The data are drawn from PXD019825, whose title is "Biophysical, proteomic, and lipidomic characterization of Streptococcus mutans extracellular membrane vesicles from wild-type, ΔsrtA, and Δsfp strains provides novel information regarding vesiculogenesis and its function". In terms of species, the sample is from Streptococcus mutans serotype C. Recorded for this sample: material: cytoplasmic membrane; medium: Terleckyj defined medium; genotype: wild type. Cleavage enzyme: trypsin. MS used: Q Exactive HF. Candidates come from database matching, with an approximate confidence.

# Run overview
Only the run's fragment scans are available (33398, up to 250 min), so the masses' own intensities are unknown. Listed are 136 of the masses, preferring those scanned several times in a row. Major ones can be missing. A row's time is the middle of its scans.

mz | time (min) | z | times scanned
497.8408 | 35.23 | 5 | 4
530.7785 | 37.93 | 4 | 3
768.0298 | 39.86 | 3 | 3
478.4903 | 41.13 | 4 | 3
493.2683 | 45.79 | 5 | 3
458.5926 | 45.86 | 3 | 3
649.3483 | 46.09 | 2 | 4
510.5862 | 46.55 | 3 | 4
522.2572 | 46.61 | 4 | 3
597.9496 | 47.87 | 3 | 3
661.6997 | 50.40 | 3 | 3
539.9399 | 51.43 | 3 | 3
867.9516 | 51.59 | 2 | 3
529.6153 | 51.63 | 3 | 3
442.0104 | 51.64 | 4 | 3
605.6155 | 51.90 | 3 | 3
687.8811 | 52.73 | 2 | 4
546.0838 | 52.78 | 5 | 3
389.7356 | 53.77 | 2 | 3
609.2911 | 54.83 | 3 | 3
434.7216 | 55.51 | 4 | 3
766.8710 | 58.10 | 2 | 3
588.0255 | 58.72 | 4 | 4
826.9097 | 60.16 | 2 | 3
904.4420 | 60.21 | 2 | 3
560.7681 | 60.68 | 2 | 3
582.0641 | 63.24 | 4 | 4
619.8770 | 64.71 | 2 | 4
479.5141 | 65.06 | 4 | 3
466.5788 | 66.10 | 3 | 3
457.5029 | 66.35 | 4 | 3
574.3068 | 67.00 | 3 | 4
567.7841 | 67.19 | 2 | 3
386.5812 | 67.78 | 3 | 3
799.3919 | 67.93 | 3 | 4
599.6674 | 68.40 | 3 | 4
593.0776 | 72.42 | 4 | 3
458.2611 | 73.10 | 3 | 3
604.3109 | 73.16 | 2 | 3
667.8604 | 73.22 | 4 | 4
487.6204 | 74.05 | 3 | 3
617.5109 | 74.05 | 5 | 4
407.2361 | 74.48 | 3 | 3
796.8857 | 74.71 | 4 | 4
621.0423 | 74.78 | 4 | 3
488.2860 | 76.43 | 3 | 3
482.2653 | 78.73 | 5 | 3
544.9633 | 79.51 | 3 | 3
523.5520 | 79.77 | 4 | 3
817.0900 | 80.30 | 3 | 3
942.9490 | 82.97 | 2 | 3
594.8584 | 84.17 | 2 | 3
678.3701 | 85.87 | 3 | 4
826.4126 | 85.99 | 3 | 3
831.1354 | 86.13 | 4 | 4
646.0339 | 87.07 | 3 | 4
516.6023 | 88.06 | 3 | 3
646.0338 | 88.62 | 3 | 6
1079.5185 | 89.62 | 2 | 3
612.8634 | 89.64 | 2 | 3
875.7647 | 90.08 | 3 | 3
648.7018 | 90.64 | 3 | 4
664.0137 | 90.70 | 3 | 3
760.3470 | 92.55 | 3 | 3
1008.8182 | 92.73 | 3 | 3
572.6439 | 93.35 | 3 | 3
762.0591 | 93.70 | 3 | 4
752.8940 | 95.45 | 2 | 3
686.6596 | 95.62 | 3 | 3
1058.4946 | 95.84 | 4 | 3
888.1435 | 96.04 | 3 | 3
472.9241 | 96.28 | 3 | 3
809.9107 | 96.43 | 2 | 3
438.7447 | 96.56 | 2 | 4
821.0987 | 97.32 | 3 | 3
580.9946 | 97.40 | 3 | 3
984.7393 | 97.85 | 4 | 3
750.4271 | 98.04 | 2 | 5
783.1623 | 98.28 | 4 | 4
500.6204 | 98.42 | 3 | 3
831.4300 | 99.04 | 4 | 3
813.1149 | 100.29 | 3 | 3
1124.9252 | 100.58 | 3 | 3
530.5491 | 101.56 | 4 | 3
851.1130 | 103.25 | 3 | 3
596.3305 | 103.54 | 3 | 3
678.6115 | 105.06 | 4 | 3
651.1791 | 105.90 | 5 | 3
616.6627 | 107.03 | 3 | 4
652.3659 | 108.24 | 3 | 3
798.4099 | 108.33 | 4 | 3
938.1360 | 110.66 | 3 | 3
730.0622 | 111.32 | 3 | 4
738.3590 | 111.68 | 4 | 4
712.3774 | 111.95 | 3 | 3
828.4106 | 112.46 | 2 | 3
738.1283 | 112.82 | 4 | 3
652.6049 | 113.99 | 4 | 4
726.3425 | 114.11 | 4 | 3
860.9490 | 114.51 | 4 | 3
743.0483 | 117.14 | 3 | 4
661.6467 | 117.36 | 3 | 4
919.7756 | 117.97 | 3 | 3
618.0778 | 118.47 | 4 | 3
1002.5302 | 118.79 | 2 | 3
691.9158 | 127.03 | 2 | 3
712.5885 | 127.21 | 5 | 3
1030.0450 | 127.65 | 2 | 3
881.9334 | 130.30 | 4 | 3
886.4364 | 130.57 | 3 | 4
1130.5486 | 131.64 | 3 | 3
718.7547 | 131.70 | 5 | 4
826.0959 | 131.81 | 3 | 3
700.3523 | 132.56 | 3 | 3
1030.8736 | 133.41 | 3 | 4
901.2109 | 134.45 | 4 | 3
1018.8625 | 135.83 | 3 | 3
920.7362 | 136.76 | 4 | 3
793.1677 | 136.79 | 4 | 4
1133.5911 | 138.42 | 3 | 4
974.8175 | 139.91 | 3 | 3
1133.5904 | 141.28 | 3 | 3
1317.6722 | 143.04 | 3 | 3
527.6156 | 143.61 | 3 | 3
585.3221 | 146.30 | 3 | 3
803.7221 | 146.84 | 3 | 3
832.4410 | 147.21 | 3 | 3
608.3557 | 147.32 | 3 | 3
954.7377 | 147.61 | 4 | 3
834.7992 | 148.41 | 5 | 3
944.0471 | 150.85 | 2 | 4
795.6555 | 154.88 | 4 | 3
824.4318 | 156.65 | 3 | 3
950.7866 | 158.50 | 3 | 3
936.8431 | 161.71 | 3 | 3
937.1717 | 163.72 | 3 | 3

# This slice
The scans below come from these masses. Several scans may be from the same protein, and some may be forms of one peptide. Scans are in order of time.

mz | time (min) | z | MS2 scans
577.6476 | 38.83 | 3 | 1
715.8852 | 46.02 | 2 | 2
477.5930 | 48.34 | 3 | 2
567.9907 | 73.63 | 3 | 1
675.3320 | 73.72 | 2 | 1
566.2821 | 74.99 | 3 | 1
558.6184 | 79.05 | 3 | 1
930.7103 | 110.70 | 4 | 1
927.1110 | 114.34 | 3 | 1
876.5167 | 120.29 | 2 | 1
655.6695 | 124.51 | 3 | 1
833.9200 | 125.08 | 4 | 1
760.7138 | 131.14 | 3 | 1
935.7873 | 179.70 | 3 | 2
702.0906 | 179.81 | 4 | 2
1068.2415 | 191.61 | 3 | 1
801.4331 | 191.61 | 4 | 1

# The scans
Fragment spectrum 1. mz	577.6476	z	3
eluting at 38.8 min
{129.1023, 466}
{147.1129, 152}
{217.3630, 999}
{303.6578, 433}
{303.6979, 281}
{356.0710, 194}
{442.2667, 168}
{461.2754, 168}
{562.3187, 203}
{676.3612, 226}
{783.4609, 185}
Labelled peaks: 147.1129 is y1, 461.2754 is y5, 562.3187 is y6, 676.3612 is y7, 442.2667 is b4, 783.4609 is b7, 129.1023 is y1-H2O
Best candidate: LAKEILDASNNTGASVK, 0.90

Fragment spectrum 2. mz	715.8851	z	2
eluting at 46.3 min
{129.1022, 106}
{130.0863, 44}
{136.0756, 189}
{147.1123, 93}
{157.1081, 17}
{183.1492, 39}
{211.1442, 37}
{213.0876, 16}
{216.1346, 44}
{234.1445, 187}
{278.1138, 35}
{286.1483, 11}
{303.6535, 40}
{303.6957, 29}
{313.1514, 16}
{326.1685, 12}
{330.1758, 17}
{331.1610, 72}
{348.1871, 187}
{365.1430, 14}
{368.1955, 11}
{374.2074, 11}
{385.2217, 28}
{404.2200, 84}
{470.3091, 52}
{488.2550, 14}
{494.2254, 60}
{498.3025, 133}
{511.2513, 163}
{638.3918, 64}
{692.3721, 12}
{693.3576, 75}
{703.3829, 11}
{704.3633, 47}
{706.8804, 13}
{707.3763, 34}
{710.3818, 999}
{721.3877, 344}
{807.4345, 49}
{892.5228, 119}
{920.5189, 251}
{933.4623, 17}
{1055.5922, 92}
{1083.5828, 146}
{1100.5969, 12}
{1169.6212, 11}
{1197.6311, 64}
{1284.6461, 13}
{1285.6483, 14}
Labelled peaks: 147.1123 is y1, 234.1445 is y2, 348.1871 is y3, 511.2513 is y4, 721.3877 is y6, 933.4623 is y8, 286.1483 is b2, 385.2217 is b3, 498.3025 is b4, 710.3818 is b6, 807.4345 is b7, 404.2200 is b7^2+, 920.5189 is b8, 1083.5828 is b9, 1197.6311 is b10, 1284.6461 is b11, 129.1022 is y1-H2O, 130.0863 is y1-NH3, 216.1346 is y2-H2O, 330.1758 is y3-H2O, 331.1610 is y3-NH3, 494.2254 is y4-NH3, 703.3829 is y6-H2O, 704.3633 is y6-NH3, 368.1955 is b3-NH3, 692.3721 is b6-H2O, 693.3576 is b6-NH3, 470.3091 is a4, 892.5228 is a8, 1055.5922 is a9, 706.8804 is prec-H2O^2+, 707.3763 is prec-NH3^2+, 183.1492 is int. LP-CO, 211.1442 is int. LP, 213.0876 is int. PD, 278.1138 is int. YN, 326.1685 is int. LPD, 365.1430 is int. YNS, 374.2074 is int. PLY, 136.0756 is immonium Y, 1285.6483 is b11 isotope
Best candidate: REVLPDPLYNSK, 0.99

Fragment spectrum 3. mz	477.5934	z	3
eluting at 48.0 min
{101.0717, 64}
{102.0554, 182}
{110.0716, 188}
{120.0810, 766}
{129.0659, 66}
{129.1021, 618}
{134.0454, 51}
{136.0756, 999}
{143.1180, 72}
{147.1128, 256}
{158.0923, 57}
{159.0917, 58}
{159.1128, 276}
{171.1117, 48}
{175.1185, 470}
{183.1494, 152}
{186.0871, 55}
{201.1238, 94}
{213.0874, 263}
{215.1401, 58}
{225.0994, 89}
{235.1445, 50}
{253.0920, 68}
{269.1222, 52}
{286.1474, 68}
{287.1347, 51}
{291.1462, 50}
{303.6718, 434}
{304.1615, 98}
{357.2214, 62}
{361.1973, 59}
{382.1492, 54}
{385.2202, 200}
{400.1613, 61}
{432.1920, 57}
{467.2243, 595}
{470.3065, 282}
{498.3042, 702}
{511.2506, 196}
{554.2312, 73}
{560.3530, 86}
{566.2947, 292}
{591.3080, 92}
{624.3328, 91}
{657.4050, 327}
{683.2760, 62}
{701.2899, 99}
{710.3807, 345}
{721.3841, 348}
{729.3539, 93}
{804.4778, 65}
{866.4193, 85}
The same neutral mass as scan 2, at another charge, but 2 min later. Shared peaks include scan 2's b2, b3, b4, b6, y1, y4 and y6.
Labelled peaks: 147.1128 is y1, 511.2506 is y4, 624.3328 is y5, 721.3841 is y6, 361.1973 is y6^2+, 286.1474 is b2, 385.2202 is b3, 498.3042 is b4, 710.3807 is b6, 129.1021 is y1-H2O, 304.1615 is y5-NH3^2+, 269.1222 is b2-NH3, 357.2214 is a3, 470.3065 is a4, 102.0554 is immonium E, 136.0756 is immonium Y
Best candidate: REVLPDPLYNSK, 0.99

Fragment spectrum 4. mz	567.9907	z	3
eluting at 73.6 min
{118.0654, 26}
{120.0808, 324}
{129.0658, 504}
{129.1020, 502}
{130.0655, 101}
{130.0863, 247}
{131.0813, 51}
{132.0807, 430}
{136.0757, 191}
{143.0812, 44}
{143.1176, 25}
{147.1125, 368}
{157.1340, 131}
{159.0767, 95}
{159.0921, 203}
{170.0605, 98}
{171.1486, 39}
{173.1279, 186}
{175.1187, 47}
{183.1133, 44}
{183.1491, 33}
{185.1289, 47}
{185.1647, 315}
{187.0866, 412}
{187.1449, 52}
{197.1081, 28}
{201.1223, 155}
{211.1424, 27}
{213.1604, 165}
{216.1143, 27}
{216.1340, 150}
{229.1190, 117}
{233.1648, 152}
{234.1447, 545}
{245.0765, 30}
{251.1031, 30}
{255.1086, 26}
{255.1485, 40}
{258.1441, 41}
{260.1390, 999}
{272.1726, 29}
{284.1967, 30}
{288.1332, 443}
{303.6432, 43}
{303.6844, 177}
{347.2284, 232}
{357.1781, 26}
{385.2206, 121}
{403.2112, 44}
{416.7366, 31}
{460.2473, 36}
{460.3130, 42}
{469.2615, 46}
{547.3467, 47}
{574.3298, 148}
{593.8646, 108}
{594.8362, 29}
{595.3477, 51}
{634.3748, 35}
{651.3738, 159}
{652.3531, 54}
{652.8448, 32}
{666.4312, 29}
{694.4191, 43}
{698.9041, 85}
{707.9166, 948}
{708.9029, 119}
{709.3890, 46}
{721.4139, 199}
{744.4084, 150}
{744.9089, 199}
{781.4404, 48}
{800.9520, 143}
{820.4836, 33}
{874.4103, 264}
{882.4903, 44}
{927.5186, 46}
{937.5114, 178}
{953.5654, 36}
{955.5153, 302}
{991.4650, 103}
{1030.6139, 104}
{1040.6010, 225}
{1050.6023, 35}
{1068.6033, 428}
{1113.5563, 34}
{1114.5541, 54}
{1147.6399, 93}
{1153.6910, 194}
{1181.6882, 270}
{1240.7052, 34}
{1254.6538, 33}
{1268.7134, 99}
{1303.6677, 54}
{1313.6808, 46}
Labelled peaks: 147.1125 is y1, 234.1447 is y2, 347.2284 is y3, 460.3130 is y4, 547.3467 is y5, 634.3748 is y6, 721.4139 is y7, 820.4836 is y8, 1030.6139 is y10, 593.8646 is y11^2+, 651.3738 is y12^2+, 707.9166 is y13^2+, 800.9520 is y14^2+, 288.1332 is b2, 882.4903 is b7, 1068.6033 is b9, 129.1020 is y1-H2O, 130.0863 is y1-NH3, 216.1340 is y2-H2O, 698.9041 is y13-H2O^2+, 260.1390 is a2, 173.1279 is int. SL-CO, 183.1133 is int. SL-H2O, 183.1491 is int. PL-CO, 185.1647 is int. LV-CO, 201.1223 is int. SL, 211.1424 is int. PL, 213.1604 is int. LV, 229.1190 is int. ID, 385.2206 is int. IDR, 159.0921 is immonium W
Best candidate: TWIDRPLVSSSLISK, 0.99

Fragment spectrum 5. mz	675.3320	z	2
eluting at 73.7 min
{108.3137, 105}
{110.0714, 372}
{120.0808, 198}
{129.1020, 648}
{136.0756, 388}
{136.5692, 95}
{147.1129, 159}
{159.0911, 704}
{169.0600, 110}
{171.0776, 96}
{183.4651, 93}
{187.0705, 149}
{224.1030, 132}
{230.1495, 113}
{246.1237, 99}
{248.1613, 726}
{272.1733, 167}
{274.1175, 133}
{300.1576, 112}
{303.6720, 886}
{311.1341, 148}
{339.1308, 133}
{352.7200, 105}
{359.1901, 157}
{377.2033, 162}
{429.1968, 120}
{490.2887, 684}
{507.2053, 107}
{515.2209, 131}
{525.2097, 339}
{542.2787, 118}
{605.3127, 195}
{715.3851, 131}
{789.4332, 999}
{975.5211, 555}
Labelled peaks: 147.1129 is y1, 248.1613 is y2, 377.2033 is y3, 490.2887 is y4, 605.3127 is y5, 789.4332 is y7, 975.5211 is y8, 187.0705 is b2, 129.1020 is y1-H2O, 230.1495 is y2-H2O, 359.1901 is y3-H2O, 169.0600 is b2-H2O, 246.1237 is int. SW-CO, 274.1175 is int. SW, 300.1576 is int. IAD, 429.1968 is int. ADIE, 159.0911 is immonium W
Best candidate: EGTSWIADIETK, 0.99

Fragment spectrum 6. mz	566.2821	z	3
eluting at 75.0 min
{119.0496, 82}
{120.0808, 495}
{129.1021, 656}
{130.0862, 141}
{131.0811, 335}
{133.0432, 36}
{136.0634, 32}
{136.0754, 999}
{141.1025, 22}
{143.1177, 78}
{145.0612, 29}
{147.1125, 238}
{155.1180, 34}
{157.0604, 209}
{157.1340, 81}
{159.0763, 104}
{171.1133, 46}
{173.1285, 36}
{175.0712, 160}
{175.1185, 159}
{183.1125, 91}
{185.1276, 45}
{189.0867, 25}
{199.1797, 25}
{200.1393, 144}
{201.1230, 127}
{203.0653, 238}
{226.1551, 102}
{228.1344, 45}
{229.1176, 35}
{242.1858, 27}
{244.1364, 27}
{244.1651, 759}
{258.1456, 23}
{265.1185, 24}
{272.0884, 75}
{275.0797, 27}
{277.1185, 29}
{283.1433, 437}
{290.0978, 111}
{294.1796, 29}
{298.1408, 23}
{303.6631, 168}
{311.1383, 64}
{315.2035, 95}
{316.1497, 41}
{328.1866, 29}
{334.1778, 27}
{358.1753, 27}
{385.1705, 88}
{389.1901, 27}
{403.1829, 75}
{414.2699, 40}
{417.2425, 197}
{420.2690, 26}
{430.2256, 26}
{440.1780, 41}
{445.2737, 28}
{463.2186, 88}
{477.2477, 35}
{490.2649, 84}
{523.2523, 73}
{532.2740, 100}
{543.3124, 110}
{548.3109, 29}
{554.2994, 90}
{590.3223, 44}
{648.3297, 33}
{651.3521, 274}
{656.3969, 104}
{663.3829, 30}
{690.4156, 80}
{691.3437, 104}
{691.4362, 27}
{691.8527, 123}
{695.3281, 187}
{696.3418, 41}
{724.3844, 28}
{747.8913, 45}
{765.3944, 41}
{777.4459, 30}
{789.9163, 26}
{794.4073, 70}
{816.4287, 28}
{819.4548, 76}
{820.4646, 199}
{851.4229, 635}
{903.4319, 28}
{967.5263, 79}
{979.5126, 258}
Labelled peaks: 175.1185 is y1, 417.2425 is y3, 532.2740 is y4, 695.3281 is y5, 794.4073 is y6, 851.4229 is y7, 979.5126 is y8, 490.2649 is y8^2+, 590.3223 is y10^2+, 691.3437 is y12^2+, 747.8913 is y13^2+, 203.0653 is b2, 316.1497 is b3, 403.1829 is b4, 903.4319 is b9, 389.1901 is y6-NH3^2+, 298.1408 is b3-H2O, 385.1705 is b4-H2O, 175.0712 is a2, 272.0884 is int. SDS-H2O, 290.0978 is int. SDS, 136.0754 is immonium Y
Best candidate: SDLSDSLKGVYDIER, 0.99
Another precursor seems to contribute: SANIALIHYTDGVKSYIVAPK [z=4] - 147.1125 is y1, 159.0763 is b2, 244.1651 is y2, 315.2035 is y3, 414.2699 is y4, 690.4156 is y6, 777.4459 is y7, 820.4646 is b8

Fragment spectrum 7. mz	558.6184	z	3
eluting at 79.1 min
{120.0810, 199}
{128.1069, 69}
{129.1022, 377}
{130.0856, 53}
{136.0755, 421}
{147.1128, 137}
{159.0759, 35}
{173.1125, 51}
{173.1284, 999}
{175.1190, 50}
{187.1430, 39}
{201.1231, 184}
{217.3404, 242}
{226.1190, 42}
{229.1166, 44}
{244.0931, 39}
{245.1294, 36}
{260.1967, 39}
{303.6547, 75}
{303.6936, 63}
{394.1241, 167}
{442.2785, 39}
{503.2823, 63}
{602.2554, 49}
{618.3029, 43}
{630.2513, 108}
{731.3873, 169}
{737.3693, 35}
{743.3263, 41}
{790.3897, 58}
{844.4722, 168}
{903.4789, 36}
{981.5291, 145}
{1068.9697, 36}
Labelled peaks: 147.1128 is y1, 260.1967 is y2, 503.2823 is y4, 618.3029 is y5, 731.3873 is y6, 844.4722 is y7, 981.5291 is y8, 737.3693 is y12^2+, 201.1231 is b2, 129.1022 is y1-H2O, 130.0856 is y1-NH3, 173.1284 is a2, 229.1166 is int. LD, 244.0931 is int. DQ, 394.1241 is int. YDD, 136.0755 is immonium Y
Best candidate: TVYDDVHLLDDQLK, 0.99

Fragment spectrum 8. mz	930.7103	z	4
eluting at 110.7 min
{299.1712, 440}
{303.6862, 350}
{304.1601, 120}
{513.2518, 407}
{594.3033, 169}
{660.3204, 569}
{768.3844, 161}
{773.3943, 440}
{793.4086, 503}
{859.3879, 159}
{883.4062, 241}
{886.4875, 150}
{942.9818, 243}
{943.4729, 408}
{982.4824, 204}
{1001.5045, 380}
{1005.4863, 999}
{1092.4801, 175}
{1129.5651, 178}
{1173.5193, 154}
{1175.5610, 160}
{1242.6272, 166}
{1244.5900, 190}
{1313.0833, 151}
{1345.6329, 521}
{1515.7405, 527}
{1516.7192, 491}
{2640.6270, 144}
Labelled peaks: none
Best candidate: no confident match

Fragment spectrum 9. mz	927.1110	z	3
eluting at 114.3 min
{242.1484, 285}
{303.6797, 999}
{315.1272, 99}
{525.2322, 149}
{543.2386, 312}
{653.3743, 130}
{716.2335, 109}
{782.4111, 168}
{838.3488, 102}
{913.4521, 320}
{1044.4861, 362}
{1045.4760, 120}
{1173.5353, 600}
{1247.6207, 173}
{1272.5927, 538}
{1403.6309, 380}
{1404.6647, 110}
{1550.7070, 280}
Labelled peaks: 653.3743 is y6, 782.4111 is y7, 1044.4861 is y9, 1173.5353 is y10, 1272.5927 is y11, 1403.6309 is y12, 1550.7070 is y13, 242.1484 is b3, 543.2386 is b6, 913.4521 is b10, 525.2322 is b6-H2O, 315.1272 is int. EAN
Best candidate: IGAADDLISGQSTFMVEMMEANHAIK, 0.90

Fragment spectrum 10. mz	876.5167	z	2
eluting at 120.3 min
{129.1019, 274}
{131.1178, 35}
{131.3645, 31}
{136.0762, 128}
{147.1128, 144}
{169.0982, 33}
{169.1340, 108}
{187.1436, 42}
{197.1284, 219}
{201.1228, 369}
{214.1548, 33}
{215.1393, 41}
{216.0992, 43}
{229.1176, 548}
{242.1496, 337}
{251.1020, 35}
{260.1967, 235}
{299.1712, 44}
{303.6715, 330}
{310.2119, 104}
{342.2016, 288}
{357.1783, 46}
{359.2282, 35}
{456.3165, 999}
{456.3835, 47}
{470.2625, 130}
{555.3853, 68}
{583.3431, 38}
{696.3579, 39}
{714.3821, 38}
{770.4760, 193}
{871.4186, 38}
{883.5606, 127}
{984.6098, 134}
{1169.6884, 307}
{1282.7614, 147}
Labelled peaks: 147.1128 is y1, 260.1967 is y2, 456.3165 is y4, 555.3853 is y5, 770.4760 is y7, 883.5606 is y8, 984.6098 is y9, 1169.6884 is y11, 1282.7614 is y12, 229.1176 is b2, 342.2016 is b3, 470.2625 is b4, 583.3431 is b5, 129.1019 is y1-H2O, 201.1228 is a2, 169.1340 is int. VP-CO, 187.1436 is int. TL-CO, 197.1284 is int. VP, 214.1548 is int. LQ-CO, 215.1393 is int. TL, 216.0992 is int. SQ, 242.1496 is int. LQ, 299.1712 is int. QLG, 310.2119 is int. PVI
Best candidate: DLLQLGQTLSQVPVIK, 0.99

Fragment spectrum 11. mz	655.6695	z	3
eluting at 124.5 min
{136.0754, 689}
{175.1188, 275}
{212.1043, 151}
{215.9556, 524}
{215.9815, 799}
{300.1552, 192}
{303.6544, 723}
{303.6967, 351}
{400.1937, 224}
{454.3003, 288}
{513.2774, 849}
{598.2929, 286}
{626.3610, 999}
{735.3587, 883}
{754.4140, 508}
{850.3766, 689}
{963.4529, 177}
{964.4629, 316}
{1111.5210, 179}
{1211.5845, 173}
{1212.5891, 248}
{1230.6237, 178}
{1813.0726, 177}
Labelled peaks: 175.1188 is y1, 598.2929 is y4, 735.3587 is y5, 850.3766 is y6, 963.4529 is y7, 1211.5845 is y9, 400.1937 is b3, 513.2774 is b4, 626.3610 is b5, 754.4140 is b6, 1230.6237 is b10, 1212.5891 is y9 isotope
Best candidate: RQDIIQTFLDHFFER, 0.99

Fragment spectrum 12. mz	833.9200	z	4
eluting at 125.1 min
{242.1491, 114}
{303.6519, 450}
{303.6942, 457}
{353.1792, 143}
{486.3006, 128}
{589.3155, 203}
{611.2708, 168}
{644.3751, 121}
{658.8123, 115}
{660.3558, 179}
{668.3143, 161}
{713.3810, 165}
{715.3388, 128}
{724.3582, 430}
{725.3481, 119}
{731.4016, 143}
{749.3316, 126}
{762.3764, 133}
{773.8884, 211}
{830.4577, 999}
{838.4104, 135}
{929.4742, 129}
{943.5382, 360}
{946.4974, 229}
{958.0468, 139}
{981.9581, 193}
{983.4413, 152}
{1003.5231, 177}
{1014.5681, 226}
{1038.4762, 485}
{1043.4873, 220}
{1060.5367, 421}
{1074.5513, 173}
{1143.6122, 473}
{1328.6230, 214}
Labelled peaks: none
Best candidate: no peptide assigned

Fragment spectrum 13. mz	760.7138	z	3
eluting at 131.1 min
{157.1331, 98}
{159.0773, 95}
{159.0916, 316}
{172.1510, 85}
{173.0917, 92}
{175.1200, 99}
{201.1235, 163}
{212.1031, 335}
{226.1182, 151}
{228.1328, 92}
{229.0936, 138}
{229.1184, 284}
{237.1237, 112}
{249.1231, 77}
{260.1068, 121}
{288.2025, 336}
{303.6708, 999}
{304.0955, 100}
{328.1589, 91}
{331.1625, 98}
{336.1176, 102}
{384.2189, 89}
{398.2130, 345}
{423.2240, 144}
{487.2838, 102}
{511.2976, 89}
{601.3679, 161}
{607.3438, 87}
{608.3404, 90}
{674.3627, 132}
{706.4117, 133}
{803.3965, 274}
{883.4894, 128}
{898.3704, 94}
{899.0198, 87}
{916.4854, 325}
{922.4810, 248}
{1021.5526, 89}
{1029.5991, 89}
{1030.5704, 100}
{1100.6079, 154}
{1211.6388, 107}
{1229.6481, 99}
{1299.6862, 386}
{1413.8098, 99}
Labelled peaks: 398.2130 is y3, 511.2976 is y4, 674.3627 is y5, 803.3965 is y6, 916.4854 is y7, 1100.6079 is y9, 1299.6862 is y11, 159.0773 is b2, 331.1625 is b4, 1211.6388 is y10-NH3, 212.1031 is b3-H2O, 260.1068 is int. GMA, 304.0955 is int. DGM, 336.1176 is int. YDG
Best candidate: GTATYDGMALAQAIIEYIHNK, 0.90

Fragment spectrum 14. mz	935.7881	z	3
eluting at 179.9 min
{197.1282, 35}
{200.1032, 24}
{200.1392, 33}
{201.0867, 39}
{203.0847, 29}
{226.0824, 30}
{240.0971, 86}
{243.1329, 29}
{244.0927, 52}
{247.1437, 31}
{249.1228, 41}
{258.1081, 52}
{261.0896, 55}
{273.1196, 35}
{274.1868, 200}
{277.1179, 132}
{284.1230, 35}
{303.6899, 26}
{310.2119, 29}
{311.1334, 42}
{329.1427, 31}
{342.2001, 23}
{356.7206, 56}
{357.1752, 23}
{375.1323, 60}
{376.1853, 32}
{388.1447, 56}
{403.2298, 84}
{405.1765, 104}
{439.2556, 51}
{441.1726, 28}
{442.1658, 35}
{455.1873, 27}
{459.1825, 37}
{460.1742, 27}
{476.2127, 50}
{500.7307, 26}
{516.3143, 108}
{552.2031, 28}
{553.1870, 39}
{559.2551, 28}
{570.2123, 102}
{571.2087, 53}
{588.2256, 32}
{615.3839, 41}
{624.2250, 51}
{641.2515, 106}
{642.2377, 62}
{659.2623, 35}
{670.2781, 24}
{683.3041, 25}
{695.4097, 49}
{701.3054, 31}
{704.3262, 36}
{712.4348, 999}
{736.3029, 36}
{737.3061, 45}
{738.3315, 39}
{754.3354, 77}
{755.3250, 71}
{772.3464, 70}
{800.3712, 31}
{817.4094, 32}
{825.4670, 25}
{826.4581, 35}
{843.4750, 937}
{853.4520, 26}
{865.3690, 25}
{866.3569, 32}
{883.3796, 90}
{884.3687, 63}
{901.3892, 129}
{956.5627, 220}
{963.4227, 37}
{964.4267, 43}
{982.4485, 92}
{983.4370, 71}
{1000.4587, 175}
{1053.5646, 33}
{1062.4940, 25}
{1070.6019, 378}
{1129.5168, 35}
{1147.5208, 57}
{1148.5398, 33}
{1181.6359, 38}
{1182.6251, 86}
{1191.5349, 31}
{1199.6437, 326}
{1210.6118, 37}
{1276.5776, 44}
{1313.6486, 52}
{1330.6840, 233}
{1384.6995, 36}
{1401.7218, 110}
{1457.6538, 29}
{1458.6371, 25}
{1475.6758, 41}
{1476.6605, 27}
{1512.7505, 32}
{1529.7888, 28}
Labelled peaks: 274.1868 is y2, 403.2298 is y3, 516.3143 is y4, 615.3839 is y5, 712.4348 is y6, 356.7206 is y6^2+, 843.4750 is y7, 956.5627 is y8, 1070.6019 is y9, 1199.6437 is y10, 1330.6840 is y11, 1401.7218 is y12, 1529.7888 is y13, 201.0867 is b2, 588.2256 is b6, 659.2623 is b7, 772.3464 is b8, 901.3892 is b9, 1000.4587 is b10, 1147.5208 is b11, 1276.5776 is b12, 1475.6758 is b14, 695.4097 is y6-NH3, 825.4670 is y7-H2O, 1181.6359 is y10-H2O, 1182.6251 is y10-NH3, 1313.6486 is y11-NH3, 1384.6995 is y12-NH3, 1512.7505 is y13-NH3, 284.1230 is b3-H2O, 455.1873 is b5-H2O, 570.2123 is b6-H2O, 641.2515 is b7-H2O, 642.2377 is b7-NH3, 754.3354 is b8-H2O, 755.3250 is b8-NH3, 883.3796 is b9-H2O, 884.3687 is b9-NH3, 982.4485 is b10-H2O, 983.4370 is b10-NH3, 1129.5168 is b11-H2O, 1457.6538 is b14-H2O, 1458.6371 is b14-NH3, 197.1282 is int. PV, 200.1032 is int. QA, 203.0847 is int. AM, 226.0824 is int. EN-H2O, 240.0971 is int. EQ-H2O, 243.1329 is int. LE, 244.0927 is int. EN, 247.1437 is int. VF, 249.1228 is int. FE-CO, 258.1081 is int. EQ, 261.0896 is int. ME, 273.1196 is int. TGN, 277.1179 is int. FE, 310.2119 is int. PVL, 311.1334 is int. EQA-H2O, 329.1427 is int. EQA, 342.2001 is int. LEV, 357.1752 is int. ENI, 375.1323 is int. MEN, 376.1853 is int. EVF, 388.1447 is int. TGND, 405.1765 is int. FEQ, 439.2556 is int. PVLE, 476.2127 is int. FEQA
Best candidate: EATGNDALEVFEQAMENIMPVLEVR, 0.99

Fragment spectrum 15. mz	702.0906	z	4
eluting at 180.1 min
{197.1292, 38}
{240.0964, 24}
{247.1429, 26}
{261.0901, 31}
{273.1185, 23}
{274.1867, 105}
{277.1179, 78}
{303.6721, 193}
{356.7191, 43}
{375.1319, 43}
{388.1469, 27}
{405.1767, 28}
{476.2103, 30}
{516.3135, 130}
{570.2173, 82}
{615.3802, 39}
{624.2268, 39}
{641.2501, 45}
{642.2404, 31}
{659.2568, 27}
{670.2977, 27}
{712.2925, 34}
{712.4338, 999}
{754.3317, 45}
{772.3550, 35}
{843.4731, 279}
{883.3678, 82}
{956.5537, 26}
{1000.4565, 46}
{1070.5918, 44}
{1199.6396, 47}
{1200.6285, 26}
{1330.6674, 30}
Same neutral mass as scan 14, in a different charge state and at about the same time. Shared peaks include scan 14's y5, y6, y6^2+, y7, y8, y9, y10 and y11.
Labelled peaks: 274.1867 is y2, 516.3135 is y4, 615.3802 is y5, 712.4338 is y6, 356.7191 is y6^2+, 843.4731 is y7, 956.5537 is y8, 1070.5918 is y9, 1199.6396 is y10, 1330.6674 is y11, 659.2568 is b7, 772.3550 is b8, 1000.4565 is b10, 570.2173 is b6-H2O, 641.2501 is b7-H2O, 642.2404 is b7-NH3, 754.3317 is b8-H2O, 883.3678 is b9-H2O, 197.1292 is int. PV, 247.1429 is int. VF, 261.0901 is int. ME, 273.1185 is int. TGN, 277.1179 is int. FE, 375.1319 is int. MEN, 388.1469 is int. TGND, 405.1767 is int. FEQ, 476.2103 is int. FEQA
Best candidate: EATGNDALEVFEQAMENIMPVLEVR, 0.99

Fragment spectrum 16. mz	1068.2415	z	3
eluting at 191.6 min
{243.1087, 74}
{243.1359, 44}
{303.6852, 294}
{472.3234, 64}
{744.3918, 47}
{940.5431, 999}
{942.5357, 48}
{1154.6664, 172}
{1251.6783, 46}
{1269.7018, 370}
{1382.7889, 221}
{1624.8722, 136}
Labelled peaks: 472.3234 is y4, 940.5431 is y8, 1154.6664 is y10, 1269.7018 is y11, 1382.7889 is y12, 1624.8722 is y14, 1251.6783 is y11-H2O, 744.3918 is b7-H2O, 243.1087 is int. NQ
Best candidate: TILESFASSSLESLINQIDTLPELEALIR, 0.60

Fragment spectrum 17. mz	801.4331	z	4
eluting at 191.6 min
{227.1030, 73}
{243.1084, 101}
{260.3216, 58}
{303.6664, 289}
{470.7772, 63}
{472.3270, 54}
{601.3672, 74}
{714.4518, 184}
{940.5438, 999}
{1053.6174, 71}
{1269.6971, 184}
Labelled peaks: 472.3270 is y4, 601.3672 is y5, 714.4518 is y6, 940.5438 is y8, 470.7772 is y8^2+, 1053.6174 is y9, 1269.6971 is y11, 227.1030 is int. PE, 243.1084 is int. NQ
Best candidate: TILESFASSSLESLINQIDTLPELEALIR, 0.60

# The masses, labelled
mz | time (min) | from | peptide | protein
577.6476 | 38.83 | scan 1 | LAKEILDASNNTGASVK | rpsG
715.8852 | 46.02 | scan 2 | REVLPDPLYNSK | rpsG
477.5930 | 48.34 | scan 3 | REVLPDPLYNSK | rpsG
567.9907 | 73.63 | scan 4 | TWIDRPLVSSSLISK | mutS
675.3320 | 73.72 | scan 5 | EGTSWIADIETK | mutS
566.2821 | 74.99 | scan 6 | SDLSDSLKGVYDIER | mutS
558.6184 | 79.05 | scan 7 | TVYDDVHLLDDQLK | mutS
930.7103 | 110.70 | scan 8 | unlabelled | -
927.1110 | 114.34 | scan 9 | IGAADDLISGQSTFMVEMMEANHAIK | mutS
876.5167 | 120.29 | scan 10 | DLLQLGQTLSQVPVIK | mutS
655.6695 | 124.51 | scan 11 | RQDIIQTFLDHFFER | mutS
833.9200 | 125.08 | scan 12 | unlabelled | -
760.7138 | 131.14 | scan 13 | GTATYDGMALAQAIIEYIHNK | mutS
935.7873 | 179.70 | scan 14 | EATGNDALEVFEQAMENIMPVLEVR | rpsG
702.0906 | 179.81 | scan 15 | EATGNDALEVFEQAMENIMPVLEVR | rpsG
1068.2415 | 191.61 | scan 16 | TILESFASSSLESLINQIDTLPELEALIR (uncertain) | mutS, if the peptide is right
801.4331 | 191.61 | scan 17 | TILESFASSSLESLINQIDTLPELEALIR (uncertain) | mutS, if the peptide is right

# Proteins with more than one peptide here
- Scans 1, 2, 3, 14 and 15: 3 peptides of Small ribosomal subunit protein uS7 (rpsG, Q8DVV5). These scans cover residues 10-21, 52-76 and 120-136 of its 156 residues.
- Scans 4, 5, 6, 7, 9, 10, 11 and 13: 8 peptides of DNA mismatch repair protein MutS (mutS, Q8DRW8). These scans cover residues 200-213, 293-337, 351-366, 429-440, 645-670 and 686-706 of its 849 residues. Scans 16 and 17 may belong here too.